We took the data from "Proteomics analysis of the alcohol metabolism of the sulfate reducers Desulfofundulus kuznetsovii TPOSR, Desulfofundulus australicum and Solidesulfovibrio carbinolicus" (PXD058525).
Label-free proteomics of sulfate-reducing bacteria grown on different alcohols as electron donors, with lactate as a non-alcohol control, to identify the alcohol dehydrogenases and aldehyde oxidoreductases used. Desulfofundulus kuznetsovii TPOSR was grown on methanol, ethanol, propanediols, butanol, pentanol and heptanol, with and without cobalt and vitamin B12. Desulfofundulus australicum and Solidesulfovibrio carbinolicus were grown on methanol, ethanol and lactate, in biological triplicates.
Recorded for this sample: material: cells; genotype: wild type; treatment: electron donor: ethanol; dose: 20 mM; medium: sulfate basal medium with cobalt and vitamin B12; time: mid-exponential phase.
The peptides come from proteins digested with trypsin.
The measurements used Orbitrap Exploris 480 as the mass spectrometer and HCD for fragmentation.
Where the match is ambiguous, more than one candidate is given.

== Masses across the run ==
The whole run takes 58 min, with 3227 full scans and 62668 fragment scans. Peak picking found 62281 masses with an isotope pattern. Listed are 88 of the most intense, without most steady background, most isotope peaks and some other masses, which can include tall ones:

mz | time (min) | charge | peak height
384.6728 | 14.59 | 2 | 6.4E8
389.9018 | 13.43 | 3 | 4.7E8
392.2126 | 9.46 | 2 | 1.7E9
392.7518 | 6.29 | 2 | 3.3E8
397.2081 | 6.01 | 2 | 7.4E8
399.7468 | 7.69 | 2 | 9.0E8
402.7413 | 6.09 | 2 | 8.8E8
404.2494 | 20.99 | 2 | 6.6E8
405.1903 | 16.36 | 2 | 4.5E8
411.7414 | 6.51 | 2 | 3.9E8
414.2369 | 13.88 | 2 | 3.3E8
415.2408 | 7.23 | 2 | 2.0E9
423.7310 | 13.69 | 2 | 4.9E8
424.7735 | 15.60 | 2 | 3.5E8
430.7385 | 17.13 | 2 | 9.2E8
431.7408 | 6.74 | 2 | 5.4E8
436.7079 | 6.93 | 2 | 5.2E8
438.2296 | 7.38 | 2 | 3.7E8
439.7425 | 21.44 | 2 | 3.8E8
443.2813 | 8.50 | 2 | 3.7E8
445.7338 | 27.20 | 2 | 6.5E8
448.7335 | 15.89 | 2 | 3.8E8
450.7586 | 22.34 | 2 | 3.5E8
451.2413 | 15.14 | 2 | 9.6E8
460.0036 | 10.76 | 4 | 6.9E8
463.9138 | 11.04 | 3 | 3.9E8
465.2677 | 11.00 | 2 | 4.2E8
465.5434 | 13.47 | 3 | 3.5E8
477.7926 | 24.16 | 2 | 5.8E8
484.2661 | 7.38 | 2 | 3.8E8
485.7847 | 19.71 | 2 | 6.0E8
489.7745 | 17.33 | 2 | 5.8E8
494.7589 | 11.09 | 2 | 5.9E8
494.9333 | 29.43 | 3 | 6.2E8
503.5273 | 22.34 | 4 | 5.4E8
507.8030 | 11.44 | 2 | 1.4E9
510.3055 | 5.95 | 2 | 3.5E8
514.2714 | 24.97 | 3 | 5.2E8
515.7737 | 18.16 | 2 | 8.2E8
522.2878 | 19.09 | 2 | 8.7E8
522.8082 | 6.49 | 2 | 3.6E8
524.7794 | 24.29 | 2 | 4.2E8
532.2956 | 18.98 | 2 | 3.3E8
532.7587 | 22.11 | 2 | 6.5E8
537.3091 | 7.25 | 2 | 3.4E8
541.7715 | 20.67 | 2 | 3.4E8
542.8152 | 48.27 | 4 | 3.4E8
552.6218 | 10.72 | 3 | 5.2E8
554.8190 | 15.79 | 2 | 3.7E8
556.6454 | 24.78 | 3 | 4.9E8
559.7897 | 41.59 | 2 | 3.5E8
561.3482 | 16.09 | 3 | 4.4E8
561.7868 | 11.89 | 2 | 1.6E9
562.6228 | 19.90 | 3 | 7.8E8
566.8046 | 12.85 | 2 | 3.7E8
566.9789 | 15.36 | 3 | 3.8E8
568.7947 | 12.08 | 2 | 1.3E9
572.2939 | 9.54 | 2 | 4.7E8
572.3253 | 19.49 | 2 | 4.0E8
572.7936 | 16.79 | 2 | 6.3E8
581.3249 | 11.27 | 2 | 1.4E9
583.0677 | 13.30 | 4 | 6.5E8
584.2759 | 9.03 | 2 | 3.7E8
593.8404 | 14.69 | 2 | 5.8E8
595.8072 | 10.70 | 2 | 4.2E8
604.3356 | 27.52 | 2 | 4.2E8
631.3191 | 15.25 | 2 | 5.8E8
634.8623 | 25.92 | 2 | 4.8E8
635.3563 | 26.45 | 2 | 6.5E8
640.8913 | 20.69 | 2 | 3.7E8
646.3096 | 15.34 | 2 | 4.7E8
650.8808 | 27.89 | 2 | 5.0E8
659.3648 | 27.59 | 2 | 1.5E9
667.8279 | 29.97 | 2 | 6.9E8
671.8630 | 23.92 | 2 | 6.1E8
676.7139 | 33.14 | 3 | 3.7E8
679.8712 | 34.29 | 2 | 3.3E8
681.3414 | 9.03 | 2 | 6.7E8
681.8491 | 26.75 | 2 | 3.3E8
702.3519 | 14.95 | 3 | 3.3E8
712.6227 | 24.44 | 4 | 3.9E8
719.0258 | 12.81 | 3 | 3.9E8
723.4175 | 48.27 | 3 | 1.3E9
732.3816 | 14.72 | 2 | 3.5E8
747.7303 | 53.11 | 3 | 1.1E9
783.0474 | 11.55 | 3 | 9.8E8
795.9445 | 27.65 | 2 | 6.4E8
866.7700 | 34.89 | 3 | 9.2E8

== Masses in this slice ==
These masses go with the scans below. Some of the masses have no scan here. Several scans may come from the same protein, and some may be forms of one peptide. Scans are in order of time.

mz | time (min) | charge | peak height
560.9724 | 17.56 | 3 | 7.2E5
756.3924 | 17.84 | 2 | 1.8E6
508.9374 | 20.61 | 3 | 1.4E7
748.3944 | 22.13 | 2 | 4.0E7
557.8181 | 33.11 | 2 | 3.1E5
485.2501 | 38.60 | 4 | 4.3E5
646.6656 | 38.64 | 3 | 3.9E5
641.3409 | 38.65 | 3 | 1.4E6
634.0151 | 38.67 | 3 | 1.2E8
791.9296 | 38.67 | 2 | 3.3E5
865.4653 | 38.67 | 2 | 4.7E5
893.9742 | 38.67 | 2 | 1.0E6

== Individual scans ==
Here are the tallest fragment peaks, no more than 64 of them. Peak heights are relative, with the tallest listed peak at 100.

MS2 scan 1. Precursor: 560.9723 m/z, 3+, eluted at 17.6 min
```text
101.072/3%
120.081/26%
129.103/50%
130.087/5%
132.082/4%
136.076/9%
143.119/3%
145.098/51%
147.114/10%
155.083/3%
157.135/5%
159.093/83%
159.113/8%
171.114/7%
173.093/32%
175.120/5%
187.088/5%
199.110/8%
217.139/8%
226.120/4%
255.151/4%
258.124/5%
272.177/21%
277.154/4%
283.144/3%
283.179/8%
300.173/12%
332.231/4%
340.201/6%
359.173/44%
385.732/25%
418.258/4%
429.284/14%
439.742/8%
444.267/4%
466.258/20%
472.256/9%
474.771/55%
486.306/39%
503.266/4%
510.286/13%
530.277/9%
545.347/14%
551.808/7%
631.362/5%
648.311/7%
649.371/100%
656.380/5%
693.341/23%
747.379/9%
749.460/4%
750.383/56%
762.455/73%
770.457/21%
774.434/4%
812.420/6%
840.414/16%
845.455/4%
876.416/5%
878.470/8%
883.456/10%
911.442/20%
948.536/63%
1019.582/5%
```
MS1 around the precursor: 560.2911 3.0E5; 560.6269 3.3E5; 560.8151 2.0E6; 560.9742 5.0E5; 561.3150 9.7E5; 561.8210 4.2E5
Best candidate: RIMEYFAPQGGVKGK
Confidence: 99%
Other possibilities: n/a
Source protein: UDP-glucose 6-dehydrogenase (C3Y92_12650, A0A4P6I2H5, Solidesulfovibrio carbinolicus)
Identified fragments: [(101.072, "Q immonium"), (120.081, "F immonium"), (129.103, "y1-18"), (130.087, "y1-17"), (136.076, "Y immonium"), (147.114, "y1"), (332.231, "y3"), (385.732, "y8^2"), (530.277, "b4"), (545.347, "y6"), (656.380, "y7-17"), (693.341, "b5"), (770.457, "y8"), (812.420, "a6"), (840.414, "b6"), (883.456, "a7"), (911.442, "b7")]
Likely co-fragmented peptide: TAWLYGPGKK, charge 2, m/z 560.81; its peaks: b2 173.093, b3 359.173, y4 429.284, b4 472.256, y5 486.306, y6 649.371, y7 762.455, y8 948.536

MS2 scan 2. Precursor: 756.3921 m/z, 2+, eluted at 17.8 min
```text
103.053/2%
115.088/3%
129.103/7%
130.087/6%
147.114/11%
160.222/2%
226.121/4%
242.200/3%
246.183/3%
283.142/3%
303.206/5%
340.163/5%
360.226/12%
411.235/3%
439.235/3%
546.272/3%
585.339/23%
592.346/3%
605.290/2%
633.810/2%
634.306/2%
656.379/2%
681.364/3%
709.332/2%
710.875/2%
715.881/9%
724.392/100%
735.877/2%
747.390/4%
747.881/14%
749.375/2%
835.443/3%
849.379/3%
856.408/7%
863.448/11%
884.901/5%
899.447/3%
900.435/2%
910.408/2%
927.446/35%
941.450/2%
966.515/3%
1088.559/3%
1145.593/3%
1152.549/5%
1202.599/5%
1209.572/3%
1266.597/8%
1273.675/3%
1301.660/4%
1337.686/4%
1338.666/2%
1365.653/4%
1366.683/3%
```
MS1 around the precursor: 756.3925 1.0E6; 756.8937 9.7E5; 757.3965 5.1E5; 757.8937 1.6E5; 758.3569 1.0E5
Best candidate: RIM[+15.9949]EYFAPQGGVK
Confidence: 99%
Other possibilities: n/a
Source protein: UDP-glucose 6-dehydrogenase (C3Y92_12650, A0A4P6I2H5, Solidesulfovibrio carbinolicus)
Identified fragments: [(129.103, "y1-18"), (130.087, "y1-17"), (147.114, "y1"), (226.121, "internal PQ"), (242.200, "a2"), (246.183, "y2"), (283.142, "internal PQG"), (303.206, "y3"), (340.163, "internal PQGG"), (360.226, "y4"), (439.235, "internal PQGGV"), (546.272, "b4"), (585.339, "y6"), (605.290, "b10^2"), (633.810, "b11^2"), (634.306, "b11^2 13C"), (656.379, "y7"), (709.332, "b5"), (724.392, "precursor-64^2"), (747.390, "precursor-18^2"), (747.881, "precursor-17^2"), (856.408, "b6"), (863.448, "b7-64"), (899.447, "a7"), (910.408, "b7-17"), (927.446, "b7"), (966.515, "y9"), (1088.559, "b9-64"), (1152.549, "b9"), (1202.599, "b11-64"), (1209.572, "b10"), (1266.597, "b11"), (1337.686, "y12-18"), (1338.666, "y12-17"), (1365.653, "b12")]

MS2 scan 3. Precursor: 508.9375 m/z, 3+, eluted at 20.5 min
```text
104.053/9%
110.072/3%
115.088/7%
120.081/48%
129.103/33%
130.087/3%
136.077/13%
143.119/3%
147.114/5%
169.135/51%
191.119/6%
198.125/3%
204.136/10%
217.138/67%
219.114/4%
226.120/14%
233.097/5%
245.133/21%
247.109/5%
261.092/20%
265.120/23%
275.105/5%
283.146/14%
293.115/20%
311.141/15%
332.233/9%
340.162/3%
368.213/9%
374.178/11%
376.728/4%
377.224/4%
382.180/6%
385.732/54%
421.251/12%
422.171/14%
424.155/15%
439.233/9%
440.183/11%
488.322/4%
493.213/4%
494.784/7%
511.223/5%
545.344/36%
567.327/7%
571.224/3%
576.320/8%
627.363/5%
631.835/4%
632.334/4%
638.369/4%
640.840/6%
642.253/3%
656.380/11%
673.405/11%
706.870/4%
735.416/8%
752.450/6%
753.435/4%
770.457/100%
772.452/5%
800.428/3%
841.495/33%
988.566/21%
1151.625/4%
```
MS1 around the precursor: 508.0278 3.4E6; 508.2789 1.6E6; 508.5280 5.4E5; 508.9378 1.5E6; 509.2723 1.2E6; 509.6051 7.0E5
Compared with scan 1, the neutral mass is about 156.10 Da lighter. The peaks in common include that scan's y1, y3, y6, y8 and y8^2. Shifted by that mass: scan 1's b4 to 374.178 (b3 here).
Best candidate: IMEYFAPQGGVKGK
Confidence: 99%
Other possibilities: n/a
Source protein: UDP-glucose 6-dehydrogenase (C3Y92_12650, A0A4P6I2H5, Solidesulfovibrio carbinolicus)
Identified fragments: [(104.053, "M immonium"), (120.081, "F immonium"), (129.103, "y1-18"), (130.087, "y1-17"), (136.077, "Y immonium"), (147.114, "y1"), (191.119, "internal FA-28"), (198.125, "internal PQ-28"), (204.136, "y2"), (217.138, "a2"), (219.114, "internal FA"), (226.120, "internal PQ"), (233.097, "internal ME-28"), (245.133, "b2"), (261.092, "internal ME"), (265.120, "internal EY-28"), (275.105, "internal EY-18"), (283.146, "internal YF-28"), (293.115, "internal EY"), (311.141, "internal YF"), (332.233, "y3"), (340.162, "internal PQGG"), (374.178, "b3"), (382.180, "internal YFA"), (385.732, "y8^2"), (421.251, "y9^2"), (422.171, "internal EYF-18"), (424.155, "internal MEY"), (439.233, "internal PQGGV"), (440.183, "internal EYF"), (488.322, "y5"), (494.784, "y10^2"), (511.223, "internal EYFA"), (545.344, "y6"), (567.327, "internal PQGGVK"), (571.224, "internal MEYF"), (576.320, "y11^2"), (631.835, "y12-18^2"), (632.334, "y12-18^2 13C"), (640.840, "y12^2"), (656.380, "y7-17"), (673.405, "y7"), (753.435, "y8-17"), (770.457, "y8"), (841.495, "y9"), (988.566, "y10"), (1151.625, "y11")]

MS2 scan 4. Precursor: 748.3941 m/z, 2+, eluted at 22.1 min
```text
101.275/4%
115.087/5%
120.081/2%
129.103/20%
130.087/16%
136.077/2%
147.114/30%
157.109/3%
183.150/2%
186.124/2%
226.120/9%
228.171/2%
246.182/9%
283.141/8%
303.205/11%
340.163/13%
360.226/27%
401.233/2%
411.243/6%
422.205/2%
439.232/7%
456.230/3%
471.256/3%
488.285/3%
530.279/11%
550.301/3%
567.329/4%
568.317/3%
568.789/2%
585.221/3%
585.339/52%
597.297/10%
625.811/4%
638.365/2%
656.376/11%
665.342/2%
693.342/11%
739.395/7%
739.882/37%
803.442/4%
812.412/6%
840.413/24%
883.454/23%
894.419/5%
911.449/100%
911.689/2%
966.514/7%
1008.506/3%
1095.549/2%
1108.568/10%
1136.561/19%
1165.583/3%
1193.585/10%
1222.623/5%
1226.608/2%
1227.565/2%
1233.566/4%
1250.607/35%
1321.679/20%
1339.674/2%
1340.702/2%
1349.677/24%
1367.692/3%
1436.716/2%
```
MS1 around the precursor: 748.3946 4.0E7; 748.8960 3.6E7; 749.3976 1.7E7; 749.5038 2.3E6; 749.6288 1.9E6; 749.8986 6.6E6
Relative to scan 2, this peptide measures about 16.00 Da lighter. Recurring here: scan 2's y1, y2, y3, y4, y6, y7 and y9. Moved by the same mass: scan 2's b4 to 530.279, b5 to 693.342, b6 to 840.413, b7 to 911.449, b9 to 1136.561.
Best candidate: RIMEYFAPQGGVK
Confidence: 99%
Other possibilities: n/a
Source protein: UDP-glucose 6-dehydrogenase (C3Y92_12650, A0A4P6I2H5, Solidesulfovibrio carbinolicus)
Identified fragments: [(120.081, "F immonium"), (129.103, "y1-18"), (130.087, "y1-17"), (136.077, "Y immonium"), (147.114, "y1"), (226.120, "internal PQ"), (228.171, "y2-18"), (246.182, "y2"), (283.141, "internal PQG"), (303.205, "y3"), (340.163, "internal PQGG"), (360.226, "y4"), (401.233, "b3"), (439.232, "internal PQGGV"), (456.230, "b7^2"), (471.256, "y5-17"), (488.285, "y5"), (530.279, "b4"), (568.317, "y6-17"), (568.789, "b9^2"), (585.339, "y6"), (597.297, "b10^2"), (625.811, "b11^2"), (656.376, "y7"), (693.342, "b5"), (739.395, "precursor-18^2"), (739.882, "precursor-17^2"), (803.442, "y8"), (812.412, "a6"), (840.413, "b6"), (883.454, "a7"), (894.419, "b7-17"), (911.449, "b7"), (966.514, "y9"), (1008.506, "b8"), (1095.549, "y10"), (1108.568, "a9"), (1136.561, "b9"), (1165.583, "a10"), (1193.585, "b10"), (1250.607, "b11"), (1321.679, "y12-18"), (1339.674, "y12"), (1349.677, "b12")]

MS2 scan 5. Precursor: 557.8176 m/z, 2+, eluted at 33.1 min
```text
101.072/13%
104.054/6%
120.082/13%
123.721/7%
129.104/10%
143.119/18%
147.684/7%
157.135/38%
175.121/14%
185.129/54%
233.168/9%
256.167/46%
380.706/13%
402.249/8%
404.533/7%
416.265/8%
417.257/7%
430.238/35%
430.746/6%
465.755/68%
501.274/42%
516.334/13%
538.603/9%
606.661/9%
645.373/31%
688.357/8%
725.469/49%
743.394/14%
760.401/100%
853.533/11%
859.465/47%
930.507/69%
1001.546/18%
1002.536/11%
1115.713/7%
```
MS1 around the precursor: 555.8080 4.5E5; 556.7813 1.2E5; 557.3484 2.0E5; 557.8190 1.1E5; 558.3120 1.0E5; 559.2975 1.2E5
Best candidate: LAAVDEVNKR
Confidence: 99%
Other possibilities: n/a
Source protein: UDP-glucose 6-dehydrogenase (C3Y92_12650, A0A4P6I2H5, Solidesulfovibrio carbinolicus)
Identified fragments: [(157.135, "a2"), (175.121, "y1"), (185.129, "b2"), (256.167, "b3"), (380.706, "y6^2"), (417.257, "y3"), (430.238, "y7^2"), (465.755, "y8^2"), (501.274, "y9^2"), (516.334, "y4"), (645.373, "y5"), (760.401, "y6"), (859.465, "y7"), (930.507, "y8"), (1001.546, "y9")]

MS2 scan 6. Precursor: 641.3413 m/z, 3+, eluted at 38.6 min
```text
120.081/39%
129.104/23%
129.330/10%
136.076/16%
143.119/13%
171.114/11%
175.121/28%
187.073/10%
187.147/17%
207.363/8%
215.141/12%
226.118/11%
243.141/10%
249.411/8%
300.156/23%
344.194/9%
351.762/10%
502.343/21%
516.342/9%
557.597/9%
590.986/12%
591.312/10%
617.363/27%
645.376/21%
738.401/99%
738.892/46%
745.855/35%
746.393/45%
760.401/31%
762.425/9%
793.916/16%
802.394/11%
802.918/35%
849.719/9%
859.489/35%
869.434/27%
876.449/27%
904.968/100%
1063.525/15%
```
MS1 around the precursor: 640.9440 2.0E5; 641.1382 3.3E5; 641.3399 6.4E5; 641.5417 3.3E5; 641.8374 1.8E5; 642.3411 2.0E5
Relative to scan 5, this peptide measures about 807.38 Da heavier. Recurring here: scan 5's y1, y5 and y6. Moved by the same mass, divided by the ion's charge: that scan's y9^2 to 904.968 (y16^2 here).
Best candidate: IGFEPELLAAVDEVNKR with a sodium ion in place of a proton (+21.982 Da); the site is not settled
Confidence: 90%
Other possibilities: n/a
Source protein: UDP-glucose 6-dehydrogenase (C3Y92_12650, A0A4P6I2H5, Solidesulfovibrio carbinolicus)
Identified fragments: [(120.081, "F immonium"), (143.119, "a2"), (171.114, "b2"), (175.121, "y1"), (645.376, "y5"), (738.401, "y13^2"), (760.401, "y6"), (793.916, "y14-18^2"), (802.918, "y14^2"), (876.449, "y15^2"), (904.968, "y16^2")]

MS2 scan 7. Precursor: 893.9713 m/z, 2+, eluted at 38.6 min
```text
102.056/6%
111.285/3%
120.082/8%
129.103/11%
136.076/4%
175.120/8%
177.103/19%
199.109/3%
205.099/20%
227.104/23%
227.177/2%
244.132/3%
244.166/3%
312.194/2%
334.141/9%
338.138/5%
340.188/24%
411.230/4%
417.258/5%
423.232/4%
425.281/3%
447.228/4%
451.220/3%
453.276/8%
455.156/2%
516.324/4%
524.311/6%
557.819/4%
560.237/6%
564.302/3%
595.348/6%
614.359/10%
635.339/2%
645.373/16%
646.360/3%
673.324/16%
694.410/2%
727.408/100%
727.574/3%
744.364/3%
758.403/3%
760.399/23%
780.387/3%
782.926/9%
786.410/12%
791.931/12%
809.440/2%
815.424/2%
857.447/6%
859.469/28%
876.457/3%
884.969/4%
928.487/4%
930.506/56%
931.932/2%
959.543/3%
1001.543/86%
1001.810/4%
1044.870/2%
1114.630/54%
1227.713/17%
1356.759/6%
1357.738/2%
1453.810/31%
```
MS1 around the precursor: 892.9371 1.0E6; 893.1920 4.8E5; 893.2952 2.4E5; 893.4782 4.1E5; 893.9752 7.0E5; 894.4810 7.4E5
Against scan 5, the neutral mass is about 672.31 Da heavier. Recurring here: that scan's y1, y3, y4, y5, y6, y7, y8 and y9. Moved by the same mass: scan 5's b2 to 857.447 (b8 here), b3 to 928.487 (b9 here).
Best candidate: GFEPELLAAVDEVNKR
Confidence: 99%
Other possibilities: n/a
Source protein: UDP-glucose 6-dehydrogenase (C3Y92_12650, A0A4P6I2H5, Solidesulfovibrio carbinolicus)
Identified fragments: [(102.056, "E immonium"), (120.082, "F immonium"), (175.120, "y1"), (177.103, "a2"), (199.109, "internal EP-28"), (205.099, "b2"), (227.104, "internal EP"), (227.177, "internal LL"), (334.141, "b3"), (340.188, "internal PEL"), (417.258, "y3"), (453.276, "internal PELL"), (516.324, "y4"), (524.311, "internal PELLA"), (557.819, "y10^2"), (560.237, "b5"), (595.348, "internal PELLAA"), (614.359, "y11^2"), (645.373, "y5"), (673.324, "b6"), (727.408, "y13^2"), (760.399, "y6"), (782.926, "y14-18^2"), (786.410, "b7"), (791.931, "y14^2"), (857.447, "b8"), (859.469, "y7"), (884.969, "precursor-18^2"), (928.487, "b9"), (930.506, "y8"), (1001.543, "y9"), (1114.630, "y10"), (1227.713, "y11"), (1356.759, "y12"), (1453.810, "y13")]

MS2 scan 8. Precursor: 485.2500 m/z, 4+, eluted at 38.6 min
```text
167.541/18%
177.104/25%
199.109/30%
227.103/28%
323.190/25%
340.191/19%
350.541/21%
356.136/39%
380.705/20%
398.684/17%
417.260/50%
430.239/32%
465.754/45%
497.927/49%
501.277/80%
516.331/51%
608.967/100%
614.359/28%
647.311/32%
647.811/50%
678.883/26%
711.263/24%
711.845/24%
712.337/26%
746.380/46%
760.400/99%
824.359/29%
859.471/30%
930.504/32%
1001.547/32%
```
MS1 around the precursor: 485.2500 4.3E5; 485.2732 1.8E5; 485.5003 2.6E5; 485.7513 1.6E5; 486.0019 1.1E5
Against scan 7, this peptide measures about 151.04 Da heavier. Shared peaks include scan 7's y3, y4, y6, y7, y8, y9 and y11^2. Moved by the same mass: scan 7's b5 to 711.263 (b6 here), b6 to 824.359 (b7 here).
Best candidate: IGFEPELLAAVDEVNKR + a calcium ion in place of two protons (+37.947 Da) (site open)
Confidence: 90%
Other possibilities: n/a
Source protein: UDP-glucose 6-dehydrogenase (C3Y92_12650, A0A4P6I2H5, Solidesulfovibrio carbinolicus)
Identified fragments: [(199.109, "internal EP-28"), (227.103, "internal EP"), (323.190, "y5^2"), (380.705, "y6^2"), (417.260, "y3"), (430.239, "y7^2"), (465.754, "y8^2"), (497.927, "y13^3"), (501.277, "y9^2"), (516.331, "y4"), (608.967, "y16^3"), (614.359, "y11^2"), (711.263, "b6"), (746.380, "y13^2"), (760.400, "y6"), (824.359, "b7"), (859.471, "y7"), (930.504, "y8"), (1001.547, "y9")]

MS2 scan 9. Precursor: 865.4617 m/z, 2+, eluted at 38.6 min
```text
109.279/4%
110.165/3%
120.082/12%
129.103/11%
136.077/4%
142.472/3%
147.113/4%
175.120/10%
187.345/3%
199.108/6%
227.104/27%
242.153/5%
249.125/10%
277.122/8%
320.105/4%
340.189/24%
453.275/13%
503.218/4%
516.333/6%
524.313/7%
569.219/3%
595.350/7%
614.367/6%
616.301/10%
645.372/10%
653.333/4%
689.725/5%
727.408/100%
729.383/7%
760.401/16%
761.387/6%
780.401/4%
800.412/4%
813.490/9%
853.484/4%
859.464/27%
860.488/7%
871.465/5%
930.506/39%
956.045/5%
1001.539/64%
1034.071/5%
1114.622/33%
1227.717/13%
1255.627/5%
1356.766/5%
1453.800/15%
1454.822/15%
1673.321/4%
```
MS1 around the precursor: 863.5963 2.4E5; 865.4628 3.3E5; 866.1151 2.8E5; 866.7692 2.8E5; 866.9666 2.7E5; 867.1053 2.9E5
Against scan 7, the neutral mass is about 57.02 Da lighter. The two peak together, so the shorter may have broken off the longer in the ion source. Shared peaks include scan 7's y8, y9, y10, y11, y11^2, y12, y13 and y13^2. Moved by the same mass: scan 7's b3 to 277.122 (b2 here), b5 to 503.218 (b4 here), b6 to 616.301 (b5 here), b7 to 729.383 (b6 here), b8 to 800.412 (b7 here).
Best candidate: FEPELLAAVDEVNKR
Confidence: 99%
Other possibilities: n/a
Source protein: UDP-glucose 6-dehydrogenase (C3Y92_12650, A0A4P6I2H5, Solidesulfovibrio carbinolicus)
Identified fragments: [(120.082, "F immonium"), (175.120, "y1"), (199.108, "internal EP-28"), (227.104, "internal EP"), (242.153, "internal AAV"), (249.125, "a2"), (277.122, "b2"), (340.189, "internal PEL"), (453.275, "internal PELL"), (503.218, "b4"), (516.333, "y4"), (524.313, "internal PELLA"), (595.350, "internal PELLAA"), (614.367, "y11^2"), (616.301, "b5"), (645.372, "y5"), (727.408, "y13^2"), (729.383, "b6"), (760.401, "y6"), (800.412, "b7"), (859.464, "y7"), (871.465, "b8"), (930.506, "y8"), (1001.539, "y9"), (1114.622, "y10"), (1227.717, "y11"), (1356.766, "y12"), (1453.800, "y13")]

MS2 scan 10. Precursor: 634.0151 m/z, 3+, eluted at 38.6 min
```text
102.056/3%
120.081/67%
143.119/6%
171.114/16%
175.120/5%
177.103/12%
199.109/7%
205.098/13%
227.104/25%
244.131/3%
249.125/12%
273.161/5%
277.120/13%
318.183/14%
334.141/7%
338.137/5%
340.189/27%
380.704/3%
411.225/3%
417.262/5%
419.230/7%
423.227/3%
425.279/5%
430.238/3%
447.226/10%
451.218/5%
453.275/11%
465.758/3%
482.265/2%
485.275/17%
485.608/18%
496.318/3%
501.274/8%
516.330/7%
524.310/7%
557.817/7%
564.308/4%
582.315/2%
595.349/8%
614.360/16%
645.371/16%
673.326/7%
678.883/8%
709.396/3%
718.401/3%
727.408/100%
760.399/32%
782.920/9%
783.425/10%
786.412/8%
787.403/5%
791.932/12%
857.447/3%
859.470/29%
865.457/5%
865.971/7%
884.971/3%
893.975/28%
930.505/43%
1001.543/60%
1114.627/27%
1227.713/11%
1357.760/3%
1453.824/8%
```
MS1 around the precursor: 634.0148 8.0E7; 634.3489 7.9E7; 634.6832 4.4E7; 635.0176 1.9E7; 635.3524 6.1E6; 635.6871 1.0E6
Compared with scan 6, the neutral mass is about 21.98 Da lighter. Shared peaks include scan 6's b2, y1, y5 and y6. Moved by the same mass, divided by the ion's charge: scan 6's y13^2 to 727.408, y14^2 to 791.932, y15^2 to 865.457, y16^2 to 893.975.
Best candidate: IGFEPELLAAVDEVNKR
Confidence: 99%
Other possibilities: n/a
Source protein: UDP-glucose 6-dehydrogenase (C3Y92_12650, A0A4P6I2H5, Solidesulfovibrio carbinolicus)
Identified fragments: [(102.056, "E immonium"), (120.081, "F immonium"), (143.119, "a2"), (171.114, "b2"), (175.120, "y1"), (177.103, "internal GF-28"), (199.109, "internal EP-28"), (205.098, "internal GF"), (227.104, "internal EP"), (249.125, "internal FE-28"), (277.120, "internal FE"), (318.183, "b3"), (334.141, "internal GFE"), (340.189, "internal PEL"), (380.704, "y6^2"), (417.262, "y3"), (419.230, "a4"), (430.238, "y7^2"), (447.226, "b4"), (453.275, "internal PELL"), (465.758, "y8^2"), (501.274, "y9^2"), (516.330, "y4"), (524.310, "internal PELLA"), (557.817, "y10^2"), (595.349, "internal PELLAA"), (614.360, "y11^2"), (645.371, "y5"), (673.326, "b6"), (678.883, "y12^2"), (718.401, "y13-18^2"), (727.408, "y13^2"), (760.399, "y6"), (782.920, "y14-18^2"), (783.425, "y14-18^2 13C"), (786.412, "b7"), (791.932, "y14^2"), (859.470, "y7"), (865.457, "y15^2"), (884.971, "y16-18^2"), (893.975, "y16^2"), (930.505, "y8"), (1001.543, "y9"), (1114.627, "y10"), (1227.713, "y11")]

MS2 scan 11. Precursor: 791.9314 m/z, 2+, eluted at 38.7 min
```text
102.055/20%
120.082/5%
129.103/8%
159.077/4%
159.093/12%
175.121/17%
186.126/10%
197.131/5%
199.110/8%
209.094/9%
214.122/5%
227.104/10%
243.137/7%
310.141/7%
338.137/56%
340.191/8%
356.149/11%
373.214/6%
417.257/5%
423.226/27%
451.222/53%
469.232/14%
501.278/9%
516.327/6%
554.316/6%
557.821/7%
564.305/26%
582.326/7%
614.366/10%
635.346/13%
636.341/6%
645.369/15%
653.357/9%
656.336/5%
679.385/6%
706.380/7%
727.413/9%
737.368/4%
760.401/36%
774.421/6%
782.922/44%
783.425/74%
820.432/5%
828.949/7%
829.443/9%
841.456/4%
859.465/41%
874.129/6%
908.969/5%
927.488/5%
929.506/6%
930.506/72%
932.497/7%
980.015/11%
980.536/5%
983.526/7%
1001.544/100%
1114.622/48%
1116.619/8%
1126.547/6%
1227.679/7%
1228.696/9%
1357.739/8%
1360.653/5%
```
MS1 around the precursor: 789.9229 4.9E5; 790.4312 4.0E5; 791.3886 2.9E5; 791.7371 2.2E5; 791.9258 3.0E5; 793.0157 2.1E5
Compared with scan 9, the neutral mass is about 147.06 Da lighter. The two peak together, so the shorter may have broken off the longer in the ion source. Shared peaks include scan 9's y5, y6, y7, y8, y9, y10, y11^2 and y13^2. Moved by the same mass: scan 9's b4 to 356.149 (b3 here), b5 to 469.232 (b4 here), b6 to 582.326 (b5 here), b7 to 653.357 (b6 here).
Best candidate: EPELLAAVDEVNKR
Confidence: 99%
Other possibilities: n/a
Source protein: UDP-glucose 6-dehydrogenase (C3Y92_12650, A0A4P6I2H5, Solidesulfovibrio carbinolicus)
Identified fragments: [(102.055, "a1"), (175.121, "y1"), (186.126, "internal VN-28"), (199.110, "a2"), (209.094, "b2-18"), (214.122, "internal VN"), (227.104, "b2"), (243.137, "internal EL"), (338.137, "b3-18"), (340.191, "internal PEL"), (356.149, "b3"), (417.257, "y3"), (451.222, "b4-18"), (469.232, "b4"), (501.278, "y9^2"), (516.327, "y4"), (557.821, "y10^2"), (564.305, "b5-18"), (582.326, "b5"), (614.366, "y11^2"), (635.346, "b6-18"), (645.369, "y5"), (653.357, "b6"), (706.380, "b7-18"), (727.413, "y13^2"), (760.401, "y6"), (782.922, "precursor-18^2"), (783.425, "precursor-17^2"), (841.456, "y7-18"), (859.465, "y7"), (930.506, "y8"), (983.526, "y9-18"), (1001.544, "y9"), (1114.622, "y10")]

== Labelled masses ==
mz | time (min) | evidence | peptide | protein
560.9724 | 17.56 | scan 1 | RIMEYFAPQGGVKGK | UDP-glucose 6-dehydrogenase (A0A4P6I2H5)
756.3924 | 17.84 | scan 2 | RIM[+15.9949]EYFAPQGGVK | UDP-glucose 6-dehydrogenase (A0A4P6I2H5)
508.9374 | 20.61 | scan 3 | IMEYFAPQGGVKGK | UDP-glucose 6-dehydrogenase (A0A4P6I2H5)
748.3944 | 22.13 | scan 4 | RIMEYFAPQGGVK | UDP-glucose 6-dehydrogenase (A0A4P6I2H5)
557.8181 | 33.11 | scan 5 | LAAVDEVNKR | UDP-glucose 6-dehydrogenase (A0A4P6I2H5)
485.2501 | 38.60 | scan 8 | IGFEPELLAAVDEVNKR with a calcium ion in place of two protons (+37.947 Da) (unlocalised) | UDP-glucose 6-dehydrogenase (A0A4P6I2H5)
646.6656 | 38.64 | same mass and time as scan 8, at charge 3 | IGFEPELLAAVDEVNKR, carrying a calcium ion in place of two protons (+37.947 Da) at an undetermined site | UDP-glucose 6-dehydrogenase (A0A4P6I2H5)
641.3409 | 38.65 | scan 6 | IGFEPELLAAVDEVNKR with a sodium ion in place of a proton (+21.982 Da); the site is not settled | UDP-glucose 6-dehydrogenase (A0A4P6I2H5)
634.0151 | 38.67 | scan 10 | IGFEPELLAAVDEVNKR | UDP-glucose 6-dehydrogenase (A0A4P6I2H5)
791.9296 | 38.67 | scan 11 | EPELLAAVDEVNKR | UDP-glucose 6-dehydrogenase (A0A4P6I2H5)
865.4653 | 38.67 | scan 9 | FEPELLAAVDEVNKR | UDP-glucose 6-dehydrogenase (A0A4P6I2H5)
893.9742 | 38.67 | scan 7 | GFEPELLAAVDEVNKR | UDP-glucose 6-dehydrogenase (A0A4P6I2H5)

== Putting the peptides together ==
- Scans 1, 2, 3, 4, 5, 6, 7, 8, 9, 10 and 11: 8 peptides of UDP-glucose 6-dehydrogenase (C3Y92_12650, A0A4P6I2H5, Solidesulfovibrio carbinolicus). These scans cover residues 281-297 and 305-319 of its 446 residues.